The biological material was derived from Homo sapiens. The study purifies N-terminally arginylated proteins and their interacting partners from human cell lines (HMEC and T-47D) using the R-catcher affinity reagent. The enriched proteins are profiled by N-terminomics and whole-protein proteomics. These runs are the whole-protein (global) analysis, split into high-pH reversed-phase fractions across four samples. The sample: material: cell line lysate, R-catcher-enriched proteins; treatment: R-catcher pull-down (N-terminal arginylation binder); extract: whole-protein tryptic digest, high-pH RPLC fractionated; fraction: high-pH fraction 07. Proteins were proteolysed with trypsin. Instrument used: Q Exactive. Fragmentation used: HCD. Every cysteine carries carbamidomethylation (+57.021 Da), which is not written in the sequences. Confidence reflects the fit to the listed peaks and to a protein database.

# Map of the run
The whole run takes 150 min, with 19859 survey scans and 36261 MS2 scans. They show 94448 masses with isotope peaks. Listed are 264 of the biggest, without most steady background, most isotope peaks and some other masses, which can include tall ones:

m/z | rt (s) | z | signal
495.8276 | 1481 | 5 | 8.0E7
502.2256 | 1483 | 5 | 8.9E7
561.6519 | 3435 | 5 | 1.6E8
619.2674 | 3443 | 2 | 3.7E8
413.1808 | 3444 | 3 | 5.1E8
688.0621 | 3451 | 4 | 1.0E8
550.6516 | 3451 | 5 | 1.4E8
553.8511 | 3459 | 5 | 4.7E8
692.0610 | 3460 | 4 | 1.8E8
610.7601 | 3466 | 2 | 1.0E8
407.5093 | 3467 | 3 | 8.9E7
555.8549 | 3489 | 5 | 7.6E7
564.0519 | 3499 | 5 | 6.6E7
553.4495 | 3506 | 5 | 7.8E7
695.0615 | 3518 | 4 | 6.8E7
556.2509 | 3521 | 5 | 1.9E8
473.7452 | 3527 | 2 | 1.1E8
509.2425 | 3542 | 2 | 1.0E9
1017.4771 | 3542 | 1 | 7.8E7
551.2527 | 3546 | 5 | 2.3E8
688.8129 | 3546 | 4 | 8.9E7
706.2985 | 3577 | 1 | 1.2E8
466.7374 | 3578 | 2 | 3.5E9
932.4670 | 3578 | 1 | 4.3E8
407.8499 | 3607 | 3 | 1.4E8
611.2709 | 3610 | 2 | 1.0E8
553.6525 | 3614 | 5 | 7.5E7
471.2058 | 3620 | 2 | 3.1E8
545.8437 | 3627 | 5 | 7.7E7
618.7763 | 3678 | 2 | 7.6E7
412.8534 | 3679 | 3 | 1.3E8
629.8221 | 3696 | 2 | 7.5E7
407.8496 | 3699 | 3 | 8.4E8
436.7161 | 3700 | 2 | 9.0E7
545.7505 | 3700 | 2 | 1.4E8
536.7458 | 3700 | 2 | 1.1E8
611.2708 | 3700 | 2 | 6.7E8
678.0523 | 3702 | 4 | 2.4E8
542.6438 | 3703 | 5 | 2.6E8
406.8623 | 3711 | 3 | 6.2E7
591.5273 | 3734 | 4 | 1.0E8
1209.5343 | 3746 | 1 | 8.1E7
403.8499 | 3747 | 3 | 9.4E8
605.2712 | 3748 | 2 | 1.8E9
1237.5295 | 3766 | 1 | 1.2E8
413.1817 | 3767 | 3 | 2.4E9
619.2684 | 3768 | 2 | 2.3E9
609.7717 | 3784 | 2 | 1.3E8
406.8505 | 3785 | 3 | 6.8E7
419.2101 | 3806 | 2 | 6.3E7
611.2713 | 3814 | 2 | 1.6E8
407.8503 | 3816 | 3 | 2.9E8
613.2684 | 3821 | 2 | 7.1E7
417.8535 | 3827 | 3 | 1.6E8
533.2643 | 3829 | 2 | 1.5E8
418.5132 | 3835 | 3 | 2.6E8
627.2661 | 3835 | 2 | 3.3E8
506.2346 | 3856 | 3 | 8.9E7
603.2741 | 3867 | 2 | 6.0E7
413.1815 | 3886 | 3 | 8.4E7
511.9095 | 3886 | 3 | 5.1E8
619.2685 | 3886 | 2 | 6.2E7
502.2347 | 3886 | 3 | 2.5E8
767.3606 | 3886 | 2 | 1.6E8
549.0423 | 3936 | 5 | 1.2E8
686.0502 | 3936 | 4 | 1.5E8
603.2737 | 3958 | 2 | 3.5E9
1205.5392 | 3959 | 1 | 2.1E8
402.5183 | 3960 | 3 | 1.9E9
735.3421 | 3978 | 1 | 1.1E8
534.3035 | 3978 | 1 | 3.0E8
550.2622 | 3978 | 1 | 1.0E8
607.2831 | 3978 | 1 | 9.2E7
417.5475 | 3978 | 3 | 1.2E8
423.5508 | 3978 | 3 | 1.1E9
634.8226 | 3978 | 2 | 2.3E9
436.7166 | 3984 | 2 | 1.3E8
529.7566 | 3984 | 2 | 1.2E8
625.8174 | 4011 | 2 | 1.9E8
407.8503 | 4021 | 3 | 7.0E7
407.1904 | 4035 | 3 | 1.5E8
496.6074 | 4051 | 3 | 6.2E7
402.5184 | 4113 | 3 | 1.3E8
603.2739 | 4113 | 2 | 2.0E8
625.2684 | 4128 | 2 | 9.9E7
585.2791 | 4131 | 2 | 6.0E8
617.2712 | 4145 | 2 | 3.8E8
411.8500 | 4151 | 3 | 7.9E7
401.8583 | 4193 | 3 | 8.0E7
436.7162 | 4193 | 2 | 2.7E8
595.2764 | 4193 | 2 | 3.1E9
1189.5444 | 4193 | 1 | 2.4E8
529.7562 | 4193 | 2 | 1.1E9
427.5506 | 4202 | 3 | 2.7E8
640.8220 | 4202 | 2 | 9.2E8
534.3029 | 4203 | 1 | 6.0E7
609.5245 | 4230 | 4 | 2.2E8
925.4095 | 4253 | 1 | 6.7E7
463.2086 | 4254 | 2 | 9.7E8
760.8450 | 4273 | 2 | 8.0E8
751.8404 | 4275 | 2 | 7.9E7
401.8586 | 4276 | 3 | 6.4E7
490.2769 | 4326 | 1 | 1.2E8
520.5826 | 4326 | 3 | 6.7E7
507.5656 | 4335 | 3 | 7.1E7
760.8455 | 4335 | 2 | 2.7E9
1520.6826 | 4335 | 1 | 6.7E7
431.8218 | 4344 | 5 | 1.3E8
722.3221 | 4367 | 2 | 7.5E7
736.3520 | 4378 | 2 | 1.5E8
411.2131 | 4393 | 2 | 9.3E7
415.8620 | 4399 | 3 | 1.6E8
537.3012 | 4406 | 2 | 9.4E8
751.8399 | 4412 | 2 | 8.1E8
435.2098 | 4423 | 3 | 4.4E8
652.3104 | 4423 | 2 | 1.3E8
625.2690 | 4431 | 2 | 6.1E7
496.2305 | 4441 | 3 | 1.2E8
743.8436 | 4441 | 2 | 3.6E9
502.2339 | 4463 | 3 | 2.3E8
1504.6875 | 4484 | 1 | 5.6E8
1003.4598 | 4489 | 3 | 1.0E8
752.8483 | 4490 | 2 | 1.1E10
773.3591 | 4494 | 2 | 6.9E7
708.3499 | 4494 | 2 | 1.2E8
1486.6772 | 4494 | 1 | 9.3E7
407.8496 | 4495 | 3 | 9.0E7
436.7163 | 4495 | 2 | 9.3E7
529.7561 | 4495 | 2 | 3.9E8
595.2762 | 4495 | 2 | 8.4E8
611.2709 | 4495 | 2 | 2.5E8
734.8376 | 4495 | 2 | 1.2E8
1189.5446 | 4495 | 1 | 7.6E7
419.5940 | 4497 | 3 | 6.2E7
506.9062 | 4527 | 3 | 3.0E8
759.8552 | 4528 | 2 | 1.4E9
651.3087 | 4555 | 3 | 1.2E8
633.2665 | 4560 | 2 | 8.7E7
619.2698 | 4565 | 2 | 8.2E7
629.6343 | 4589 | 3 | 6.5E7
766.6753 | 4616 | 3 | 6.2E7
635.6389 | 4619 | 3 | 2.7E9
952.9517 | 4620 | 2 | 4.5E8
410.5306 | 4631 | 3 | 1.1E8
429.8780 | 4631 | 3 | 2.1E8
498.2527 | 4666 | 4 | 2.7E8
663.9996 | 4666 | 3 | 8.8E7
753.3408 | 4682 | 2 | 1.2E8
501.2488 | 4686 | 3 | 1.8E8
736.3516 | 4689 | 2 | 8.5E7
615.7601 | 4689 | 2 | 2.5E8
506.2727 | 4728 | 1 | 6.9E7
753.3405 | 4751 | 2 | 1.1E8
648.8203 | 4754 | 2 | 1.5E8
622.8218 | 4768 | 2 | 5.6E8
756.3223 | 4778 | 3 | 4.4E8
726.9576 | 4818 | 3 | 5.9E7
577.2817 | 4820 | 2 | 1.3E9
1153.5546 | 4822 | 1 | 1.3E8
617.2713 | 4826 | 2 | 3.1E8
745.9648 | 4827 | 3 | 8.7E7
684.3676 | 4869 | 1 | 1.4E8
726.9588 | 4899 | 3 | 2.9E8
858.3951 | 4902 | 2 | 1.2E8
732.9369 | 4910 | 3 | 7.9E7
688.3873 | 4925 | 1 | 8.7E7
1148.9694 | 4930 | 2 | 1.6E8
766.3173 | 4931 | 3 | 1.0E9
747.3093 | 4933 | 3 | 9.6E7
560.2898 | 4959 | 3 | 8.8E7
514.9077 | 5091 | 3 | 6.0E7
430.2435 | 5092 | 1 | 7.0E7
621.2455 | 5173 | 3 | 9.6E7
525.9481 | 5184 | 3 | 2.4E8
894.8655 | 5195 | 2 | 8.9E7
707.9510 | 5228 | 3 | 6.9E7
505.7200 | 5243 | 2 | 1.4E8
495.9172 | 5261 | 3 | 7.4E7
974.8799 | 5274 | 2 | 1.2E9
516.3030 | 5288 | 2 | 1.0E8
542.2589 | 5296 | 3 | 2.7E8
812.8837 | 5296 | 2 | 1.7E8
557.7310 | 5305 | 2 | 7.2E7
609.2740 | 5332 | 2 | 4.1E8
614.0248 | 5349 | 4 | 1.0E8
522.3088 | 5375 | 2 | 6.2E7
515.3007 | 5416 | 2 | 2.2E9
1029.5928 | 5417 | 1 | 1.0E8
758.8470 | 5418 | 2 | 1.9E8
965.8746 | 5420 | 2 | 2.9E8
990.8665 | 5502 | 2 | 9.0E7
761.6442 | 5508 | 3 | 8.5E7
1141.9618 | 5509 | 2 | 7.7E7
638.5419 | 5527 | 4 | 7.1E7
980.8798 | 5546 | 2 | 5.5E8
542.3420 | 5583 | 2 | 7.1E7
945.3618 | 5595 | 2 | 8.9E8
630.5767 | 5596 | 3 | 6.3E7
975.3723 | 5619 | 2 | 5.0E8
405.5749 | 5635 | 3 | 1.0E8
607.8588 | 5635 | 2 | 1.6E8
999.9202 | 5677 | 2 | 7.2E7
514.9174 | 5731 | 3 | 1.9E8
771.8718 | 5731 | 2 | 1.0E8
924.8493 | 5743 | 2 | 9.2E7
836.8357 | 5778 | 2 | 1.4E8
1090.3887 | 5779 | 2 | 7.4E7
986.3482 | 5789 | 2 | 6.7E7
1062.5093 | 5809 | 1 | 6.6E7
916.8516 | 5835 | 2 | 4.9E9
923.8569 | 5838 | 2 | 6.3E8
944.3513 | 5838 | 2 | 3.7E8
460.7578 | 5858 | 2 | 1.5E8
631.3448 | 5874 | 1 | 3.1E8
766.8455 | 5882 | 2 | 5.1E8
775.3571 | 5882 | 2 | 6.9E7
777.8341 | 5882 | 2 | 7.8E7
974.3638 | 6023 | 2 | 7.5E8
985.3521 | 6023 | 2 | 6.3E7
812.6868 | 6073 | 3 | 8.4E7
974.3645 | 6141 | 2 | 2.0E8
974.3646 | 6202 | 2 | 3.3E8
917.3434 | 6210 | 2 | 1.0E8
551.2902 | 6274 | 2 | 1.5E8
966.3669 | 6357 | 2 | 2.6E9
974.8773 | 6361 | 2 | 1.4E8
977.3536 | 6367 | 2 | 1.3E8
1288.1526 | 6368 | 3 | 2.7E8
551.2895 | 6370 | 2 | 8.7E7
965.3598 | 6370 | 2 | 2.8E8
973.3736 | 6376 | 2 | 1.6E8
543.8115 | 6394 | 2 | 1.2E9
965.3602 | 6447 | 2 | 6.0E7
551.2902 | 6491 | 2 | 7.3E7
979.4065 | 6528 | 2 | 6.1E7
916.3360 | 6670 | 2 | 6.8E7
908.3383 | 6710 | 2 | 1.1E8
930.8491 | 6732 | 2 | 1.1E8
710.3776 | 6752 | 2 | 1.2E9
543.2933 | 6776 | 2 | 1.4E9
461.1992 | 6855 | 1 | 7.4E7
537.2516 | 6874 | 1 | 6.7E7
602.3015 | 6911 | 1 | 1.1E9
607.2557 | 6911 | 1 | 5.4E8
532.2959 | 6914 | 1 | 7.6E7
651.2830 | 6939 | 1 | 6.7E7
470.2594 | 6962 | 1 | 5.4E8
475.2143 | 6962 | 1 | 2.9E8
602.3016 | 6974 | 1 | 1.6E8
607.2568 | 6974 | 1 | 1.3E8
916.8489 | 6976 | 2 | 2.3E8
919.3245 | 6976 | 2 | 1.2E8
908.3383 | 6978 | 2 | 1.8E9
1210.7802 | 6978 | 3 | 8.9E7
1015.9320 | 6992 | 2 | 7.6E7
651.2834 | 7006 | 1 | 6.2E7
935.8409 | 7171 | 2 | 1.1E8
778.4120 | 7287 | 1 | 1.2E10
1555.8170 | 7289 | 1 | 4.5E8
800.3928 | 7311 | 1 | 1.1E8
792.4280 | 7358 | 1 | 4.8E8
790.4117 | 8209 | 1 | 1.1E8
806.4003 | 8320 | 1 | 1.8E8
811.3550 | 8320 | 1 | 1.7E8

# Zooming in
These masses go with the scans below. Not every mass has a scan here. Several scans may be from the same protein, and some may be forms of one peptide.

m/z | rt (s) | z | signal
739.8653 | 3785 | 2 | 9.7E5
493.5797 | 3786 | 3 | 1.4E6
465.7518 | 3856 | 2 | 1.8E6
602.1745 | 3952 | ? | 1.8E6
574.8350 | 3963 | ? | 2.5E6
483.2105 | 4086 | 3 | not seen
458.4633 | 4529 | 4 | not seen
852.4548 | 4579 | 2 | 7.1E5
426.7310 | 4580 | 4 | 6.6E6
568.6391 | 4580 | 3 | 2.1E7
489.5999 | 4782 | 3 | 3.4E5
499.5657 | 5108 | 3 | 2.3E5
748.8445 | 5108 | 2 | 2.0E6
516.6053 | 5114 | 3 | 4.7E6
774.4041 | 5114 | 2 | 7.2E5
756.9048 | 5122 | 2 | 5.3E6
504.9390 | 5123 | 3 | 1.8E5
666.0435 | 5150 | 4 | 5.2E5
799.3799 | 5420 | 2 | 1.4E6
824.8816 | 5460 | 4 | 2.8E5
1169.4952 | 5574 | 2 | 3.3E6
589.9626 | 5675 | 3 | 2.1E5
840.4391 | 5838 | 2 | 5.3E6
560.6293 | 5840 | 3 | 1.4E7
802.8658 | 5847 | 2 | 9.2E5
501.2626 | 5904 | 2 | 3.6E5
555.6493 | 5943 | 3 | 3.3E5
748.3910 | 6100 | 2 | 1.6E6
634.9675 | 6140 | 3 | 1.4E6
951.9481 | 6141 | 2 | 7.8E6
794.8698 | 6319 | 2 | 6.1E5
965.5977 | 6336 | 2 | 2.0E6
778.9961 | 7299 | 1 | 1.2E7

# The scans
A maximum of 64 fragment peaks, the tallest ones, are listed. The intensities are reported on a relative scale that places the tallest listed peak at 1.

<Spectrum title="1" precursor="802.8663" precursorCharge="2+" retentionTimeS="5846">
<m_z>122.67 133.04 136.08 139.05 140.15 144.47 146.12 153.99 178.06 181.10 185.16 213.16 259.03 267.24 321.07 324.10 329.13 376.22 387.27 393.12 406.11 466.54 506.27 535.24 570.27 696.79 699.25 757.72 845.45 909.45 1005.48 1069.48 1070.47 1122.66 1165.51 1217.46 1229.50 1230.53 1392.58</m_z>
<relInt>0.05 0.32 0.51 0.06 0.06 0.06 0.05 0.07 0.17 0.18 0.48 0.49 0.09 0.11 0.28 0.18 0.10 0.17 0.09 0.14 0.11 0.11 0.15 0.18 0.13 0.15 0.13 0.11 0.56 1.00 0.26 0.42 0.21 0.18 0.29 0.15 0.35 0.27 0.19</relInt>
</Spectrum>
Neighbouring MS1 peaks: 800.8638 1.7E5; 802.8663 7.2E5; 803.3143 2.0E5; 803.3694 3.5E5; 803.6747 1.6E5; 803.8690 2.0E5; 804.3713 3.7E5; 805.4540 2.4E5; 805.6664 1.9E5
Peak assignments: Imm-C(cam) 133.04, Imm-Y 136.08, a2 185.16, b2 213.16, CC internal 321.07, YC internal 324.10, b3 376.22, y4-CH4SO 506.27, y8++ 535.24, y4 570.27, y10++ 696.79, y7-CH4SO 845.45, y7 909.45, y8-CH4SO 1005.48, y8 1069.48, y9-CH4SO 1165.51, y9 1229.50, y10 1392.58
Best candidate: VLYCCPEIFTM[Oxidation]R [probable]

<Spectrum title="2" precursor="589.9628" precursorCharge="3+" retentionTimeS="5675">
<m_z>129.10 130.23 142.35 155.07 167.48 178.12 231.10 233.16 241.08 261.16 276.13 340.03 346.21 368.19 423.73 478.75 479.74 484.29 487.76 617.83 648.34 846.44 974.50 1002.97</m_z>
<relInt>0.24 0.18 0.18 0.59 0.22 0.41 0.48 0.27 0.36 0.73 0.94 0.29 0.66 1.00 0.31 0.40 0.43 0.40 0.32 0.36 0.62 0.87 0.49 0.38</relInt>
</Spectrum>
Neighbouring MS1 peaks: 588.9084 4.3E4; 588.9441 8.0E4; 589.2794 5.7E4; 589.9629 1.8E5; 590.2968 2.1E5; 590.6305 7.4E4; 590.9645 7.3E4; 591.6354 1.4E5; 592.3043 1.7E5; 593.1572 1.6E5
Peak assignments: y1-H2O 129.10, a2 231.10, b2-H2O 241.08, y7++ 423.73, y8-H2O++ 478.75, y4 484.29, y8++ 487.76, y10++ 617.83, y7 846.44, y8 974.50
Best candidate: EEFQFLQAQYHSLK [probable]

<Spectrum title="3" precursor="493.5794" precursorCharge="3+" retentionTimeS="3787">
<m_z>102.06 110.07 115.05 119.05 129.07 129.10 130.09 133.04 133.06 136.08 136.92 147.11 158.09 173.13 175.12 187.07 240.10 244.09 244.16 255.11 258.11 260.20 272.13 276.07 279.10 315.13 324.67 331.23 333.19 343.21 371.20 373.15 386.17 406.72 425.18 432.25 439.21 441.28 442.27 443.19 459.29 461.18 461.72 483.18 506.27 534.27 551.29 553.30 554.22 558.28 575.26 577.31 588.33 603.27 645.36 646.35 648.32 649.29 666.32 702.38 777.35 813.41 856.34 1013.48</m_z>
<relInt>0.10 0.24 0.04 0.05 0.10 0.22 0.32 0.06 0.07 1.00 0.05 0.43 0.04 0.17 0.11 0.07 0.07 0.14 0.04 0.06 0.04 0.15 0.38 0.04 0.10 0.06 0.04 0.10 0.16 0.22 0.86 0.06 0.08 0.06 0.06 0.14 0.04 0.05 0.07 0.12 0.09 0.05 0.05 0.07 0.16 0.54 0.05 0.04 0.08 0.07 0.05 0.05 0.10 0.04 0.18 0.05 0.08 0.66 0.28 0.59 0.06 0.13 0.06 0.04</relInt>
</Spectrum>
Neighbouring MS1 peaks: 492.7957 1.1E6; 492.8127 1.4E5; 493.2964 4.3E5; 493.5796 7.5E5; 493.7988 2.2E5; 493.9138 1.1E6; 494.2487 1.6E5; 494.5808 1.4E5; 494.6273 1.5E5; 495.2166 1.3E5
Peak assignments: Imm-E 102.06, GG internal 115.05, y1-H2O 129.10, y1-NH3 130.09, Imm-Y 136.08, y1 147.11, GE internal 187.07, EQ-H2O internal 240.10, DQ internal 244.09, b2-NH3 255.11, EQ internal 258.11, y2 260.20, b2 272.13, YD internal 279.10, GEQ internal 315.13, y3 331.23, a3 343.21, b3 371.20, y8-H2O++ 406.72, y4-NH3 442.27, y4 459.29, a4 506.27, b4 534.27, y5 588.33, y6 645.36, b5 649.29, y7 702.38, b6 777.35, y8-NH3 813.41
Best candidate: RDVYDQGGEQAIK [confident]

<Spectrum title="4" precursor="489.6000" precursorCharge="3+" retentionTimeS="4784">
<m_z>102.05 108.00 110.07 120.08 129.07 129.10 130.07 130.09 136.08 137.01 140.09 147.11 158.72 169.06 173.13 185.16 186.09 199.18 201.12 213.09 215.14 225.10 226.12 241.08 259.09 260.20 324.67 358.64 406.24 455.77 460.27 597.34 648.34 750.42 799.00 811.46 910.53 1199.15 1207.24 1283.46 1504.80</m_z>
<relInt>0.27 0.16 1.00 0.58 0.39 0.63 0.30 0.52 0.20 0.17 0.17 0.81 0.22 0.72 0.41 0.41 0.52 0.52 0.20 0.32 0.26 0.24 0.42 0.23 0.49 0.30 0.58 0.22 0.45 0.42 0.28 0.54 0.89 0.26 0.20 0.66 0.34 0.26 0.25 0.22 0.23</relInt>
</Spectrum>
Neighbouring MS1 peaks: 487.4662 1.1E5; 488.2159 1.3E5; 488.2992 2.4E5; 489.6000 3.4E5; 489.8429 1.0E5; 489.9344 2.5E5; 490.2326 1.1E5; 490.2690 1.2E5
Peak assignments: Imm-E 102.05, Imm-H 110.07, y1-H2O 129.10, y1-NH3 130.09, y1 147.11, b2-NH3 169.06, VT-CO internal 173.13, b2 186.09, VT internal 201.12, TL internal 215.14, EE-H2O internal 241.08, EE internal 259.09, y2 260.20, y7++ 406.24, y8++ 455.77, y4 460.27, y5 597.34, y7 811.46, y8 910.53
Best candidate: GQEEIVTLHAEIK [confident]

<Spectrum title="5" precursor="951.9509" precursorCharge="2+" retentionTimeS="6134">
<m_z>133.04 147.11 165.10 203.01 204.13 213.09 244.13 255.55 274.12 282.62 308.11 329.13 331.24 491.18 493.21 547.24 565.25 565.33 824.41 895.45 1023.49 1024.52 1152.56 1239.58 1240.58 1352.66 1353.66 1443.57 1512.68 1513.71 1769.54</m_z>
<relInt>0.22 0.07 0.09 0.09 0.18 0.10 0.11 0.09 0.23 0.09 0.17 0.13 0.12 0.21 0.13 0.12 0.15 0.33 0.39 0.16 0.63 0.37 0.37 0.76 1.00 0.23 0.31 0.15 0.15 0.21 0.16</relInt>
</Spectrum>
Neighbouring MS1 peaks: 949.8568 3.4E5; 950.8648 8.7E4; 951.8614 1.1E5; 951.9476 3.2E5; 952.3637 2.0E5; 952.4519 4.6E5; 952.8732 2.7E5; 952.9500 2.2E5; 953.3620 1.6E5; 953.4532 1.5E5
Peak assignments: Imm-C(cam) 133.04, y1 147.11, b3 244.13, CL internal 274.12, FC internal 308.11, y3 331.24, y5 565.33, y8 824.41, y9 895.45, y11 1023.49, y12 1152.56, y13 1239.58, y13 iso1 1240.58, y14 1352.66, y14 iso1 1353.66, y15 1512.68
Best candidate: VGSFCLSEAGAGSDSFALK [confident]

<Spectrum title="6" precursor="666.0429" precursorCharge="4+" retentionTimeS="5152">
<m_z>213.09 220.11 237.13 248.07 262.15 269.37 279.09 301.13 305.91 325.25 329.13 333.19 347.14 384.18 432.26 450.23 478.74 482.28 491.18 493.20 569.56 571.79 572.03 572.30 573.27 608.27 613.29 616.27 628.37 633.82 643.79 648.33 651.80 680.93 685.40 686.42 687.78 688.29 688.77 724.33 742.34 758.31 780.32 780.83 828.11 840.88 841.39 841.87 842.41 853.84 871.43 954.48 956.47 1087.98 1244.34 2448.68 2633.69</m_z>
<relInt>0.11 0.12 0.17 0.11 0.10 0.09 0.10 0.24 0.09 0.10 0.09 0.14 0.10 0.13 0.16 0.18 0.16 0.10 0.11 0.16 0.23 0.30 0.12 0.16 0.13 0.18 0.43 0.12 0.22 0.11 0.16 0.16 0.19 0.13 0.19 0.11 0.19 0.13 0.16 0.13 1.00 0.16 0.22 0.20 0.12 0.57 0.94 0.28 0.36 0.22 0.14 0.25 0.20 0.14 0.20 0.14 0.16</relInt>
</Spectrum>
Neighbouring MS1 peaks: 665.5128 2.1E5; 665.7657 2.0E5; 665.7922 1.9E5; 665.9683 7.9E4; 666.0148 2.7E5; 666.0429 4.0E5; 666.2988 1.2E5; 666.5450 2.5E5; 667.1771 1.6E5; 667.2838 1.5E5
Peak assignments: y2 262.15, b2 301.13, b6-H2O++ 384.18, y4 450.23, b15+++ 569.56, y5 613.29, b12++ 687.78, y6-H2O 724.33, y6 742.34, b14++ 780.32, b15++ 853.84, y8 954.48
Best candidate: YHFLHSADGEGCANM[Oxidation]LVEYSTSR with an M+1 precursor [probable]

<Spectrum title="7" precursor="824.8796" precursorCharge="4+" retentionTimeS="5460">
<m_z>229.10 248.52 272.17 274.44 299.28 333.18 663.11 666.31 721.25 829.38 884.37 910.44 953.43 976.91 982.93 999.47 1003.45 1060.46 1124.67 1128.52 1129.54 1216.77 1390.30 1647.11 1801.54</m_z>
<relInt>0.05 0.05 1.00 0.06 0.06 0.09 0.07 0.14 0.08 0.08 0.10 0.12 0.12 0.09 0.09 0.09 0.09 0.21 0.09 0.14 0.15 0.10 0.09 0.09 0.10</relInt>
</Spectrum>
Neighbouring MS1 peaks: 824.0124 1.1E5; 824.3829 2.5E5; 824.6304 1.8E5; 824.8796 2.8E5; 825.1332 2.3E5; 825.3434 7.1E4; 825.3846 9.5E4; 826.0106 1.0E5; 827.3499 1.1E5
Peak assignments: y2 272.17, y11++ 666.31, b7 829.38, y14++ 884.37, b8-H2O 910.44, y16++ 976.91, b9 999.47, b10 1128.52
Best candidate: AYHEQLSVAEITNACFEPANQM[Oxidation]VKCDPR with an M+2 precursor [likely]; AYHEQLSVAEITN[Deamidated]ACFEPANQM[Oxidation]VKCDPR with an M+1 precursor [unlikely]

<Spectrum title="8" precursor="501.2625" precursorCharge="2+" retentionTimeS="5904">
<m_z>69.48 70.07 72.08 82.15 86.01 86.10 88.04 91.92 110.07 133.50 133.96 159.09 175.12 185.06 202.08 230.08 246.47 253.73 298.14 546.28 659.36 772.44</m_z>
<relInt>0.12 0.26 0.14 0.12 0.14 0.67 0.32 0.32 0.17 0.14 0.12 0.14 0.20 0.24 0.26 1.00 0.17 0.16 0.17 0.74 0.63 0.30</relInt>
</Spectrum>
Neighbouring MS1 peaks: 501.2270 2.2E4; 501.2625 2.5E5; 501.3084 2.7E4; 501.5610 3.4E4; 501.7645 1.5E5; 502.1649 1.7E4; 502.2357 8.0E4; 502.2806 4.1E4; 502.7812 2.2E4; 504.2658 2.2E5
Peak assignments: Imm-L/I 86.10, a1 88.04, Imm-W 159.09, y1 175.12, a2 202.08, b2 230.08, y4 546.28, y5 659.36, y6 772.44
Best candidate: DNLLNAWR [confident]

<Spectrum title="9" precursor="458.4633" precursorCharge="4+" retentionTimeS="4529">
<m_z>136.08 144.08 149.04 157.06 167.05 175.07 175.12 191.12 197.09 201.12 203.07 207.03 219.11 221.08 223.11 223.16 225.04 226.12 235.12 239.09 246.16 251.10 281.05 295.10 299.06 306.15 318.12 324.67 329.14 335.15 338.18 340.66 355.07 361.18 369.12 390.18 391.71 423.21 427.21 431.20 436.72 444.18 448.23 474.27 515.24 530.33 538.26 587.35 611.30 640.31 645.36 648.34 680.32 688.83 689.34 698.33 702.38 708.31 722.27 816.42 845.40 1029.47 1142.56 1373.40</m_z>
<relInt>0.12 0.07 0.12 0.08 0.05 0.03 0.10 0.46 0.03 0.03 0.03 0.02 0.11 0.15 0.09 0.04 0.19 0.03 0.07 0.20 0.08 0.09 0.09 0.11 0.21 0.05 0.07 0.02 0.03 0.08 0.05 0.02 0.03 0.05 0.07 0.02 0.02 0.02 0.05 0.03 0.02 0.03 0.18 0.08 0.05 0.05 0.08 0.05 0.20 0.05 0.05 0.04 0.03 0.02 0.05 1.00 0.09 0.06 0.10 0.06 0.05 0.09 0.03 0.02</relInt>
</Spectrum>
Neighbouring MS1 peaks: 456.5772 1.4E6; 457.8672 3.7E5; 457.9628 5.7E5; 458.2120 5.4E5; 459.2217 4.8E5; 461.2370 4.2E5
Peak assignments: Imm-Y 136.08, a2 175.07, y1 175.12, b2 203.07, y6++ 391.71, y10+++ 427.21, y8++ 515.24, y4 530.33, y10++ 640.31, y5 645.36, y11-NH3++ 680.32, y11++ 688.83, y8 1029.47, y9 1142.56
Best candidate: SDYSPHISCHDELLR with an M+2 precursor [probable]

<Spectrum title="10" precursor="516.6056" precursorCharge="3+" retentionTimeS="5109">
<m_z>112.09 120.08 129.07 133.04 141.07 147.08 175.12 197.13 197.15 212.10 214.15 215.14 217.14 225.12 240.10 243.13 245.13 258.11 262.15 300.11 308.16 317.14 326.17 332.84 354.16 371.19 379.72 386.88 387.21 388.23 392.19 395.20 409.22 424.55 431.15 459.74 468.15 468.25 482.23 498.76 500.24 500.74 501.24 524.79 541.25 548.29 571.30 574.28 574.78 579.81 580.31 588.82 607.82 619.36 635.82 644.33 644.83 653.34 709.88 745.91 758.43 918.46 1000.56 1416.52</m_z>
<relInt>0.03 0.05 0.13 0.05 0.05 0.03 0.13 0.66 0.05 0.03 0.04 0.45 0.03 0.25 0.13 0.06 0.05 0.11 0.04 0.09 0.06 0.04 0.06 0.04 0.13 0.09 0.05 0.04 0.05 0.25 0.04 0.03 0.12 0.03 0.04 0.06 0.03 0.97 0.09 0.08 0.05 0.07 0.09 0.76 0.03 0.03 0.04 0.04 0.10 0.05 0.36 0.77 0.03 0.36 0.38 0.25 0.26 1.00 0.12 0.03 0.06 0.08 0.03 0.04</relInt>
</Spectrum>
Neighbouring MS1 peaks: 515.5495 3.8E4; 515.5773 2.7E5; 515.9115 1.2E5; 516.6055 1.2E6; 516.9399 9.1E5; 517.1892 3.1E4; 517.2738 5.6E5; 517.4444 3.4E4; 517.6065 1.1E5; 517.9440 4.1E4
Peak assignments: Imm-R-NH3 112.09, Imm-F 120.08, Imm-C(cam) 133.04, y1 175.12, a2 215.14, b2-H2O 225.12, EQ-H2O internal 240.10, b2 243.13, y2-NH3 245.13, EQ internal 258.11, y2 262.15, CR internal 317.14, b3-H2O 354.16, LEQ internal 371.19, y6-NH3++ 379.72, y6++ 388.23, y3-NH3 392.19, y3 409.22, y7-NH3++ 459.74, y7++ 468.25, b4-H2O 482.23, y8++ 524.79, y9-H2O++ 579.81, y9-NH3++ 580.31, y9++ 588.82, y5 619.36, y10-H2O++ 644.33, y10-NH3++ 644.83, y10++ 653.34, y11++ 709.88, y6-NH3 758.43, y7-NH3 918.46
Best candidate: ELEQICRPIFSR [confident]

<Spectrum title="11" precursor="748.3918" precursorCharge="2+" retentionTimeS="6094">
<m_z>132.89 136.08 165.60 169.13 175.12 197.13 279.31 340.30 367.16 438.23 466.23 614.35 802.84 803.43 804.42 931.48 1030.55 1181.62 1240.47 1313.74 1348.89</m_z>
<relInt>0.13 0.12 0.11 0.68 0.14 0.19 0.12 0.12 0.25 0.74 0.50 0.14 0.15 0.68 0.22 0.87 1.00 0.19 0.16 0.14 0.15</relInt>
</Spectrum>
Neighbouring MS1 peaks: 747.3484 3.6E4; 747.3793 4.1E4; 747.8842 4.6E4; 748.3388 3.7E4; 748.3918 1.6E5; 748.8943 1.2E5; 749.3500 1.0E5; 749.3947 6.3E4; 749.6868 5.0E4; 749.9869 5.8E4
Peak assignments: PV-CO internal 169.13, y1 175.12, PV internal 197.13, b4 367.16, a5 438.23, b5 466.23, y7 803.43, y8 931.48, y9 1030.55
Best candidate: [Gln->pyro-Glu]-QGTPVVQGSLELER [probable]

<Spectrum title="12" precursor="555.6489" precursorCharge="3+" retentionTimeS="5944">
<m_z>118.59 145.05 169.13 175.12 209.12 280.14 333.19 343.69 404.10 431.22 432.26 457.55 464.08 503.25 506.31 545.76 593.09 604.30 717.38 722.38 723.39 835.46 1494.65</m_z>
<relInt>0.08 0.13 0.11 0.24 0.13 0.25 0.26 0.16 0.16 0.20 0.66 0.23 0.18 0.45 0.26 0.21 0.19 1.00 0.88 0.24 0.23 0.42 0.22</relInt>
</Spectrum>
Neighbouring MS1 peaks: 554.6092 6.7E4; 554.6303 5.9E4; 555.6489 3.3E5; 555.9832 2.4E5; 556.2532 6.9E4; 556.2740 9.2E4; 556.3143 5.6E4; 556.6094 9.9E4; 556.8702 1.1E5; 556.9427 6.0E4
Peak assignments: y1 175.12, b3 280.14, y4 503.25, b5 506.31, y5 604.30, y6 717.38, b7 722.38, b8 835.46
Best candidate: AAHIISELILTAQER [confident]

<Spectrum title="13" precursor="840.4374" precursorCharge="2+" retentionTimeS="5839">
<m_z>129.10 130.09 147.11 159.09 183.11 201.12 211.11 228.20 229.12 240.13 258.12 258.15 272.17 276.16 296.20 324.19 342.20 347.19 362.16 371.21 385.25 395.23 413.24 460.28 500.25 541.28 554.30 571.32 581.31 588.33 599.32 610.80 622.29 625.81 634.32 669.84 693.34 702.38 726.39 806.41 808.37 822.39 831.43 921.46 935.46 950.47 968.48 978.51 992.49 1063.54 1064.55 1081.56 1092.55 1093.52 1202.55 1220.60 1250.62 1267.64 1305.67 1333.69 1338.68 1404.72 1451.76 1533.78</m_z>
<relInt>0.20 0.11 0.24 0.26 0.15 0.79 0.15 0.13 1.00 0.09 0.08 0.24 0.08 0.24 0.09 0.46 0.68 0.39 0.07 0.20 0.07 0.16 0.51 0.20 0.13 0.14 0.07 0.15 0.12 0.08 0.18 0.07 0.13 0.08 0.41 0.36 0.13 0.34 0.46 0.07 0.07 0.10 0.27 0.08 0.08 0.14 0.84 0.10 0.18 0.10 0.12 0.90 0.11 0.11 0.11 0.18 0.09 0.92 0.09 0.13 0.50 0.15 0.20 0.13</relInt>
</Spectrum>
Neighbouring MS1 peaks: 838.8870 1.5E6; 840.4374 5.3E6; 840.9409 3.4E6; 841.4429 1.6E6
Peak assignments: y1-H2O 129.10, y1-NH3 130.09, y1 147.11, Imm-W 159.09, a2 201.12, b2-H2O 211.11, b2 229.12, AW internal 258.12, y2-H2O 258.15, y2 276.16, b3-H2O 324.19, b3 342.20, y3 347.19, LAW internal 371.21, a4 385.25, b4-H2O 395.23, b4 413.24, y4 460.28, AWLE internal 500.25, y9++ 541.28, a5 571.32, b5-H2O 581.31, y5 588.33, b5 599.32, b10++ 610.80, y10-NH3++ 625.81, y10++ 634.32, y11++ 669.84, y6 702.38, y12++ 726.39, precursor-H2O++ 831.43, y8-H2O 950.47, y8 968.48, b8 978.51, y9-H2O 1063.54, a9 1064.55, y9 1081.56, b9 1092.55, b10 1220.60, y10-NH3 1250.62, y10 1267.64, b11 1333.69, y11 1338.68, b12 1404.72, y12 1451.76, b13 1533.78
Best candidate: EVLAWLEHNQLAEK [probable]

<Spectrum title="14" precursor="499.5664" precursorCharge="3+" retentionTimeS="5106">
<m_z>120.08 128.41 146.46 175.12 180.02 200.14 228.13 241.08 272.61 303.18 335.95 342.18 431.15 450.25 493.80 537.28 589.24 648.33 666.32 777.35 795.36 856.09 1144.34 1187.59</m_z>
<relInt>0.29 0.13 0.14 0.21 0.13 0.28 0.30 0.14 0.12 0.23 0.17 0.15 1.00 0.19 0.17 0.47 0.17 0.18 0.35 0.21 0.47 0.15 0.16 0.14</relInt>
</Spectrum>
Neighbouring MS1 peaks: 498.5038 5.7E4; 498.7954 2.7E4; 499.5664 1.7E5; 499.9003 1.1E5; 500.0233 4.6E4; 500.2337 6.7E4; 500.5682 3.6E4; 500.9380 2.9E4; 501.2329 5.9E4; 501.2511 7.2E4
Peak assignments: Imm-F 120.08, y1 175.12, a2 200.14, b2 228.13, y2 303.18, b3 342.18, y3 450.25, y4 537.28, b5 589.24, y5 666.32, y6-H2O 777.35, y6 795.36
Best candidate: NINCSIEESFQR [confident]

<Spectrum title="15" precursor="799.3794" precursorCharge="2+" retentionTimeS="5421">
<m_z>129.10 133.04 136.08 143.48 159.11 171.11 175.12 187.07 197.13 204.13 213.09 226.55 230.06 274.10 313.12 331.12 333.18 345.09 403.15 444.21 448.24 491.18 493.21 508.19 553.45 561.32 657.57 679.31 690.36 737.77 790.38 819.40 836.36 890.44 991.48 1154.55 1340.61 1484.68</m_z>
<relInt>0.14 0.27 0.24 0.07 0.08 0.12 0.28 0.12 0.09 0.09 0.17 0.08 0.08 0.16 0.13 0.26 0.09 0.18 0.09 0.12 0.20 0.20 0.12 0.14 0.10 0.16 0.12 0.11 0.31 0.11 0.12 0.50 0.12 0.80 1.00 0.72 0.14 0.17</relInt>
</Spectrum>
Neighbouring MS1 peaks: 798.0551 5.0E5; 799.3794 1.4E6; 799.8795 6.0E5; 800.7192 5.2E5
Peak assignments: Imm-C(cam) 133.04, Imm-Y 136.08, b2 171.11, y1 175.12, GE internal 187.07, SGE internal 274.10, GSGE internal 331.12, b5 444.21, y3 448.24, y4 561.32, y5 690.36, precursor-H2O++ 790.38, y6 819.40, y7 890.44, y8 991.48, y9 1154.55, y11 1340.61, y13 1484.68
Best candidate: LGSGEYTAEELCIR [confident]

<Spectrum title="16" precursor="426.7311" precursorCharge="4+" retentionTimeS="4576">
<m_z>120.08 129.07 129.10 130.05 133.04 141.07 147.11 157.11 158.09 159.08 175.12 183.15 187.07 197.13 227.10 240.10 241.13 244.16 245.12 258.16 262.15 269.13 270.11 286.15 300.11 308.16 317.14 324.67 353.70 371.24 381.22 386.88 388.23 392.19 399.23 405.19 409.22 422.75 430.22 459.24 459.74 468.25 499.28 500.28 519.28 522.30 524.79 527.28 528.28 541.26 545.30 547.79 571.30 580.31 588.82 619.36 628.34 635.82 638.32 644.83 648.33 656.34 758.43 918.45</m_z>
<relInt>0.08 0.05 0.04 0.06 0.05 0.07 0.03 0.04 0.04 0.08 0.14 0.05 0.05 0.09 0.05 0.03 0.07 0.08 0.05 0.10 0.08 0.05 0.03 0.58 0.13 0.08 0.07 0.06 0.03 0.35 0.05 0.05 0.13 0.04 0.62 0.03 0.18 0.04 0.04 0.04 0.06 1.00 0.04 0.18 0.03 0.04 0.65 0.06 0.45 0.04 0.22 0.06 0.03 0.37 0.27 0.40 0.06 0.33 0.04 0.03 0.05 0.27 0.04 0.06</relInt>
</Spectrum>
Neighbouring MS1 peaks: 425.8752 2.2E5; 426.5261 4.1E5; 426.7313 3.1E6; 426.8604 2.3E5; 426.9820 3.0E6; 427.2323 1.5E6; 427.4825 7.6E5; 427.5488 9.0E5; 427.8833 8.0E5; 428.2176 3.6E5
Compared with scan 10, this peptide measures about 156.10 Da heavier. The peaks in common include that scan's y1, y2, y3, y5, y6++, y7++, y8++ and y9++. Shifted by that mass: that scan's b2 to 399.23 (b3 here).
Peak assignments: Imm-F 120.08, Imm-C(cam) 133.04, y1-H2O 157.11, y1-NH3 158.09, y1 175.12, y2-NH3 245.12, a2 258.16, y2 262.15, b2-NH3 269.13, b2 286.15, CR internal 317.14, a3 371.24, b3-H2O 381.22, y6++ 388.23, y3-NH3 392.19, b3 399.23, y3 409.22, ICR internal 430.22, y7-H2O++ 459.24, y7-NH3++ 459.74, y7++ 468.25, a4 500.28, y4 522.30, y8++ 524.79, b4 528.28, y9-NH3++ 580.31, y9++ 588.82, y5 619.36, a5 628.34, b5-H2O 638.32, y10-NH3++ 644.83, b5 656.34, y6-NH3 758.43, y7-NH3 918.45
Best candidate: RELEQICRPIFSR [confident]

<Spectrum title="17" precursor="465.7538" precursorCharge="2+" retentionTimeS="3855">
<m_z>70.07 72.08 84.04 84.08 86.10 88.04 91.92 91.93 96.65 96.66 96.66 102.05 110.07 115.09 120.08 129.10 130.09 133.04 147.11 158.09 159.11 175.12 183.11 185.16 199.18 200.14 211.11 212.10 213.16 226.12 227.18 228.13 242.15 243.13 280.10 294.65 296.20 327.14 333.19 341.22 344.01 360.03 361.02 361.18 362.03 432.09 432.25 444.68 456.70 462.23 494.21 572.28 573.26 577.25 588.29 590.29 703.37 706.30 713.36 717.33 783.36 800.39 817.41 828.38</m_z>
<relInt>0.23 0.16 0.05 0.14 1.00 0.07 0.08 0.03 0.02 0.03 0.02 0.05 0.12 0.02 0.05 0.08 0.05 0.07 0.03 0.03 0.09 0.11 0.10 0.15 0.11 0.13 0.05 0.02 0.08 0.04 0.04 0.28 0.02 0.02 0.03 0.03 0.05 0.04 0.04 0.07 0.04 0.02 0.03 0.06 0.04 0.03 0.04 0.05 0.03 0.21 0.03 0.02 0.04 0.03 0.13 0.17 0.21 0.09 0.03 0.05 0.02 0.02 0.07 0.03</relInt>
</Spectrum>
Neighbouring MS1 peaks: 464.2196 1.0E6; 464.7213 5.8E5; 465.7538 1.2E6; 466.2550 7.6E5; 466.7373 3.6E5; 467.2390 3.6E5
Peak assignments: Imm-E-H2O 84.04, Imm-L/I 86.10, Imm-E 102.05, y1-NH3 158.09, y1 175.12, a2 200.14, b2-NH3 211.11, b2 228.13, LQ internal 242.15, b3 341.22, y3 361.18, y4 462.23, y5-H2O 572.28, y5-NH3 573.26, y5 590.29, y6 703.37, y7-NH3 800.39, y7 817.41
Best candidate: LNLQTGER [confident]

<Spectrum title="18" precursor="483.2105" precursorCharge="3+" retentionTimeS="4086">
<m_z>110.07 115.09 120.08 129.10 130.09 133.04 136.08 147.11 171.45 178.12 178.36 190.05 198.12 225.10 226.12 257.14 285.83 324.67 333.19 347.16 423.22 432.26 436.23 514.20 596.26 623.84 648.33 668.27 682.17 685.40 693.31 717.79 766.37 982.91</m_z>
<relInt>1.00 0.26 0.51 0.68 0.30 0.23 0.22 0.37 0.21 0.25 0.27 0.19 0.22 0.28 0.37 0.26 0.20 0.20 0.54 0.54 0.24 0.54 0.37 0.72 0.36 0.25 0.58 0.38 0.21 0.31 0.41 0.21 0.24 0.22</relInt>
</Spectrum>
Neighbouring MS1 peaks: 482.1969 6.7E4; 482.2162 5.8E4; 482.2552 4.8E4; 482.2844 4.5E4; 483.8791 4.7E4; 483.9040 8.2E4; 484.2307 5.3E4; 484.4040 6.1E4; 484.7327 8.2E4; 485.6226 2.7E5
Peak assignments: Imm-H 110.07, Imm-F 120.08, Imm-C(cam) 133.04, a2 257.14, y5++ 347.16, y3 436.23, b4 514.20, y4 596.26, b6 668.27, y5 693.31
Best candidate: HFNDPGSPCFNR [probable]

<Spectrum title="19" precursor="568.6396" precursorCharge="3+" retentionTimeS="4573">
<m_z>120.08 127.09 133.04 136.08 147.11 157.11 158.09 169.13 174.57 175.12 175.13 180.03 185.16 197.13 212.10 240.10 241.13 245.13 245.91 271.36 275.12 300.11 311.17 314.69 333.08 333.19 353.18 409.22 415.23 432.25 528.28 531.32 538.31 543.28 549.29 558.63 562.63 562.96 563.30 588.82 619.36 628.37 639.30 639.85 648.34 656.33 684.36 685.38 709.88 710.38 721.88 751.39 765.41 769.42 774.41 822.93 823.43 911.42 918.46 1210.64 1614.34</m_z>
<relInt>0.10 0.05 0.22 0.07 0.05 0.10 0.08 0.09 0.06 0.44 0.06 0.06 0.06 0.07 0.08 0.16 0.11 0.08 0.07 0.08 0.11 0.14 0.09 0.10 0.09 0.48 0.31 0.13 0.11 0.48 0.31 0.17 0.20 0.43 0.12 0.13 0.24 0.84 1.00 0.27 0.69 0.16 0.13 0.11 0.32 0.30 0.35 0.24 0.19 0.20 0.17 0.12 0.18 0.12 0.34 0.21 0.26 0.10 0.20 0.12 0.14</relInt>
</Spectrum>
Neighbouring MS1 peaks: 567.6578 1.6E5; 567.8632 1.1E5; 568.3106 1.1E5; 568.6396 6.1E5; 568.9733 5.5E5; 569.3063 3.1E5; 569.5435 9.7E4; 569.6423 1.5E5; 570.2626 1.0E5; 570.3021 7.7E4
Same neutral mass as scan 16, in a different charge state and at about the same time. Recurring here: that scan's b4, b5, y1, y3, y5 and y9++.
Peak assignments: Imm-F 120.08, Imm-C(cam) 133.04, y1-H2O 157.11, y1-NH3 158.09, y1 175.12, y2-NH3 245.13, y3 409.22, b4 528.28, b8++ 543.28, precursor-H2O+++ 562.63, precursor-NH3+++ 562.96, precursor-NH3+++ iso1 563.30, y9++ 588.82, y5 619.36, b5-NH3 639.30, b10-NH3++ 639.85, b10++ 648.34, b5 656.33, y11++ 709.88, y11++ iso1 710.38, b11++ 721.88, b12++ 765.41, b6 769.42, y12++ 774.41, y7-NH3 918.46
Best candidate: RELEQICRPIFSR [confident]

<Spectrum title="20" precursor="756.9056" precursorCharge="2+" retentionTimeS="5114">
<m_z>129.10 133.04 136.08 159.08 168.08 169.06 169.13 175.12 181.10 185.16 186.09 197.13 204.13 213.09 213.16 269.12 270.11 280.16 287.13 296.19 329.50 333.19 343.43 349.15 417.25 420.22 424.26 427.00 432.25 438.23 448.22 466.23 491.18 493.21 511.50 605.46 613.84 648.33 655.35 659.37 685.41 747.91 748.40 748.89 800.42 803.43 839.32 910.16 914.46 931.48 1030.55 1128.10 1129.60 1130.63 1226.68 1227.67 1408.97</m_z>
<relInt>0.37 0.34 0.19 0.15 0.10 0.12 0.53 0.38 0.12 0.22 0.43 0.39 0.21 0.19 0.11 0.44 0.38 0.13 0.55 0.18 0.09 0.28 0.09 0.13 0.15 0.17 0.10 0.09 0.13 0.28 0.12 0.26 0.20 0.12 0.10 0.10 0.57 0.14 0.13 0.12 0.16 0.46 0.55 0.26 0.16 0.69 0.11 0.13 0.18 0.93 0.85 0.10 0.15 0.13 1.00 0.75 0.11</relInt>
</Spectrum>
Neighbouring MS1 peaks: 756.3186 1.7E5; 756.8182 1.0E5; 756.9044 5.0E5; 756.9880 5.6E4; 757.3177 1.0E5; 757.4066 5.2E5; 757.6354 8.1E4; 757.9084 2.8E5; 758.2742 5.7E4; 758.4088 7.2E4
Relative to scan 11, the neutral mass is about 17.03 Da heavier. Shared peaks include that scan's y1, y7, y8 and y9.
Peak assignments: GT internal 159.08, b2-H2O 168.08, b2-NH3 169.06, PV-CO internal 169.13, y1 175.12, b2 186.09, PV internal 197.13, b3-H2O 269.12, b3-NH3 270.11, b3 287.13, PVV internal 296.19, y3 417.25, PVVQ internal 424.26, b5-NH3 466.23, y11++ 613.84, y12-H2O++ 655.35, y5 659.37, y7 803.43, y8-NH3 914.46, y8 931.48, y9 1030.55, y11 1226.68
Best candidate: QGTPVVQGSLELER [confident]

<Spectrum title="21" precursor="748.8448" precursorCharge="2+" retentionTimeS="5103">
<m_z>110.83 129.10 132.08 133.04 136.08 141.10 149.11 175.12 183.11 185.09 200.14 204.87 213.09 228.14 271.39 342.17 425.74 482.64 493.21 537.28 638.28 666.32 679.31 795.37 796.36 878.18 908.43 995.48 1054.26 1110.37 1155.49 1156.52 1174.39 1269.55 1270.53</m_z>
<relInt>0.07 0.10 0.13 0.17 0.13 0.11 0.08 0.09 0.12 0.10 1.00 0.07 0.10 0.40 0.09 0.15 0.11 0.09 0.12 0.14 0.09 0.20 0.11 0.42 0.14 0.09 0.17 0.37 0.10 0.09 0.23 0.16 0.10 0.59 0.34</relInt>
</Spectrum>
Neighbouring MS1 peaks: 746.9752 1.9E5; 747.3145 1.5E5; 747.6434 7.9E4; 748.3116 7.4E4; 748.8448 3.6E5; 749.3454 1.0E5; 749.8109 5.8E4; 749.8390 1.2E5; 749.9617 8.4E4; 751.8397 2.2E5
Same neutral mass as scan 14, in a different charge state and at about the same time. The peaks in common include scan 14's b2, b3, y1, y4, y5 and y6.
Peak assignments: Imm-C(cam) 133.04, y1 175.12, a2 200.14, b2 228.14, b3 342.17, y4 537.28, y5 666.32, y6 795.37, y7 908.43, y8 995.48, y9 1155.49, y10 1269.55
Best candidate: NINCSIEESFQR [confident]

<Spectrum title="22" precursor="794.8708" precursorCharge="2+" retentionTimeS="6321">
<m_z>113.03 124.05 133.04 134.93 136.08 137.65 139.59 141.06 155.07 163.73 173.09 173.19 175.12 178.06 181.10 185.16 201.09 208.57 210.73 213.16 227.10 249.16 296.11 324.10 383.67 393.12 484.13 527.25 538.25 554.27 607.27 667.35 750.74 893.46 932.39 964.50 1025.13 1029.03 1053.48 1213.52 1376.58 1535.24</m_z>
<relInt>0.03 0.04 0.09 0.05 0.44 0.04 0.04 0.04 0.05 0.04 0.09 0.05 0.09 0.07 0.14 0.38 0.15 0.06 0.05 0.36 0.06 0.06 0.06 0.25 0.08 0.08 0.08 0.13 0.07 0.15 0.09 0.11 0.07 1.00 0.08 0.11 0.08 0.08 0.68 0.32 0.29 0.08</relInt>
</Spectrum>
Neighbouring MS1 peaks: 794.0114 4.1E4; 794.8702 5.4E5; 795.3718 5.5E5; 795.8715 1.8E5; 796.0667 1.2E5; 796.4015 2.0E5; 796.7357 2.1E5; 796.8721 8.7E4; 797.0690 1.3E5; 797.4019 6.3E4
Relative to scan 1, the neutral mass is about 15.99 Da lighter. Recurring here: scan 1's b2. Moved by the same mass, divided by the ion's charge: that scan's y4 to 554.27, y7 to 893.46, y8 to 1053.48, y8++ to 527.25, y9 to 1213.52.
Peak assignments: Imm-C(cam) 133.04, Imm-Y 136.08, y1 175.12, a2 185.16, b2 213.16, PE internal 227.10, YC-CO internal 296.11, YC internal 324.10, YCC internal 484.13, y8++ 527.25, y4 554.27, y9++ 607.27, y5 667.35, y7 893.46, y8 1053.48, y9 1213.52, y10 1376.58
Best candidate: VLYCCPEIFTMR [confident]

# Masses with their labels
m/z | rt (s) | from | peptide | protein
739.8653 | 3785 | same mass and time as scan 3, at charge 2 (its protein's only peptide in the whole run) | RDVYDQGGEQAIK | DNAJA4 (rests on one peptide)
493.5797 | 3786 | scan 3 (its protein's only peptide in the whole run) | RDVYDQGGEQAIK | DNAJA4 (rests on one peptide)
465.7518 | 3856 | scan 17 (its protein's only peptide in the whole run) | LNLQTGER | SIL1 (rests on one peptide)
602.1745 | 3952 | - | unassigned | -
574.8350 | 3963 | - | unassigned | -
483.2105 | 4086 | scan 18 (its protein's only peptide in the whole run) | HFNDPGSPCFNR | RNF14 (rests on one peptide)
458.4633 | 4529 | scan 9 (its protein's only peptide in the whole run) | SDYSPHISCHDELLR with an M+2 precursor | ZNF318 (rests on one peptide)
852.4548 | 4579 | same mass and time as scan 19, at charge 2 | RELEQICRPIFSR | HSPA6
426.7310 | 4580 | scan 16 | RELEQICRPIFSR | HSPA6
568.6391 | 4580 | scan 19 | RELEQICRPIFSR | HSPA6
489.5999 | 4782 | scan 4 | GQEEIVTLHAEIK | UACA
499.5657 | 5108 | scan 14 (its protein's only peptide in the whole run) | NINCSIEESFQR | HMGCL (rests on one peptide)
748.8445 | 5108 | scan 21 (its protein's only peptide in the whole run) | NINCSIEESFQR | HMGCL (rests on one peptide)
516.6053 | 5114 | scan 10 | ELEQICRPIFSR | HSPA6
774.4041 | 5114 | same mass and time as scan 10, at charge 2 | ELEQICRPIFSR | HSPA6
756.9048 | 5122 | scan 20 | QGTPVVQGSLELER | MTERF4
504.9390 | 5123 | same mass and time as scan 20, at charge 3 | QGTPVVQGSLELER | MTERF4
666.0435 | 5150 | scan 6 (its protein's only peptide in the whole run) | YHFLHSADGEGCANM[Oxidation]LVEYSTSR with an M+1 precursor | GET4 (rests on one peptide)
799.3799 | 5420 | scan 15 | LGSGEYTAEELCIR | JAK1
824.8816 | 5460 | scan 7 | AYHEQLSVAEITNACFEPANQM[Oxidation]VKCDPR with an M+2 precursor (uncertain) | TUBA1A (or a close relative)
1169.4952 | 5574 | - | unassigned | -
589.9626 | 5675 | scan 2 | EEFQFLQAQYHSLK | TLE1 (or a close relative)
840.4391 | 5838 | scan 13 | EVLAWLEHNQLAEK | HSPA6
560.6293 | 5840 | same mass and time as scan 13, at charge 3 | EVLAWLEHNQLAEK | HSPA6
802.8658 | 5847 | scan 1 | VLYCCPEIFTM[Oxidation]R | MTERF4
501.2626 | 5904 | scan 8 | DNLLNAWR | TLE1 (or a close relative)
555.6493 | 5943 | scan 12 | AAHIISELILTAQER | FUBP3
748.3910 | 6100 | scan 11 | [Gln->pyro-Glu]-QGTPVVQGSLELER | MTERF4
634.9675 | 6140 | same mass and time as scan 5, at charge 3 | VGSFCLSEAGAGSDSFALK | ACADSB
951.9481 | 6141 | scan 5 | VGSFCLSEAGAGSDSFALK | ACADSB
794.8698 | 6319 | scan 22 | VLYCCPEIFTMR | MTERF4
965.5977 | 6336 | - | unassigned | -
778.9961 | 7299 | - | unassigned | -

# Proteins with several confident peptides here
- Scans 1, 11, 20 and 22: 2 peptides of Transcription termination factor 4, mitochondrial (MTERF4, Q7Z6M4). These scans cover residues 81-94 and 179-190 of its 381 residues.
- Scans 2 and 8: 2 peptides of Transducin-like enhancer protein 1 (TLE1, Q04724). These scans cover residues 31-44 and 719-726 of its 770 residues. Each could also come from a close relative.
- Scans 10, 13, 16 and 19: 3 peptides of Heat shock 70 kDa protein 6 (HSPA6, P17066). These scans cover residues 578-591 and 599-611 of its 643 residues.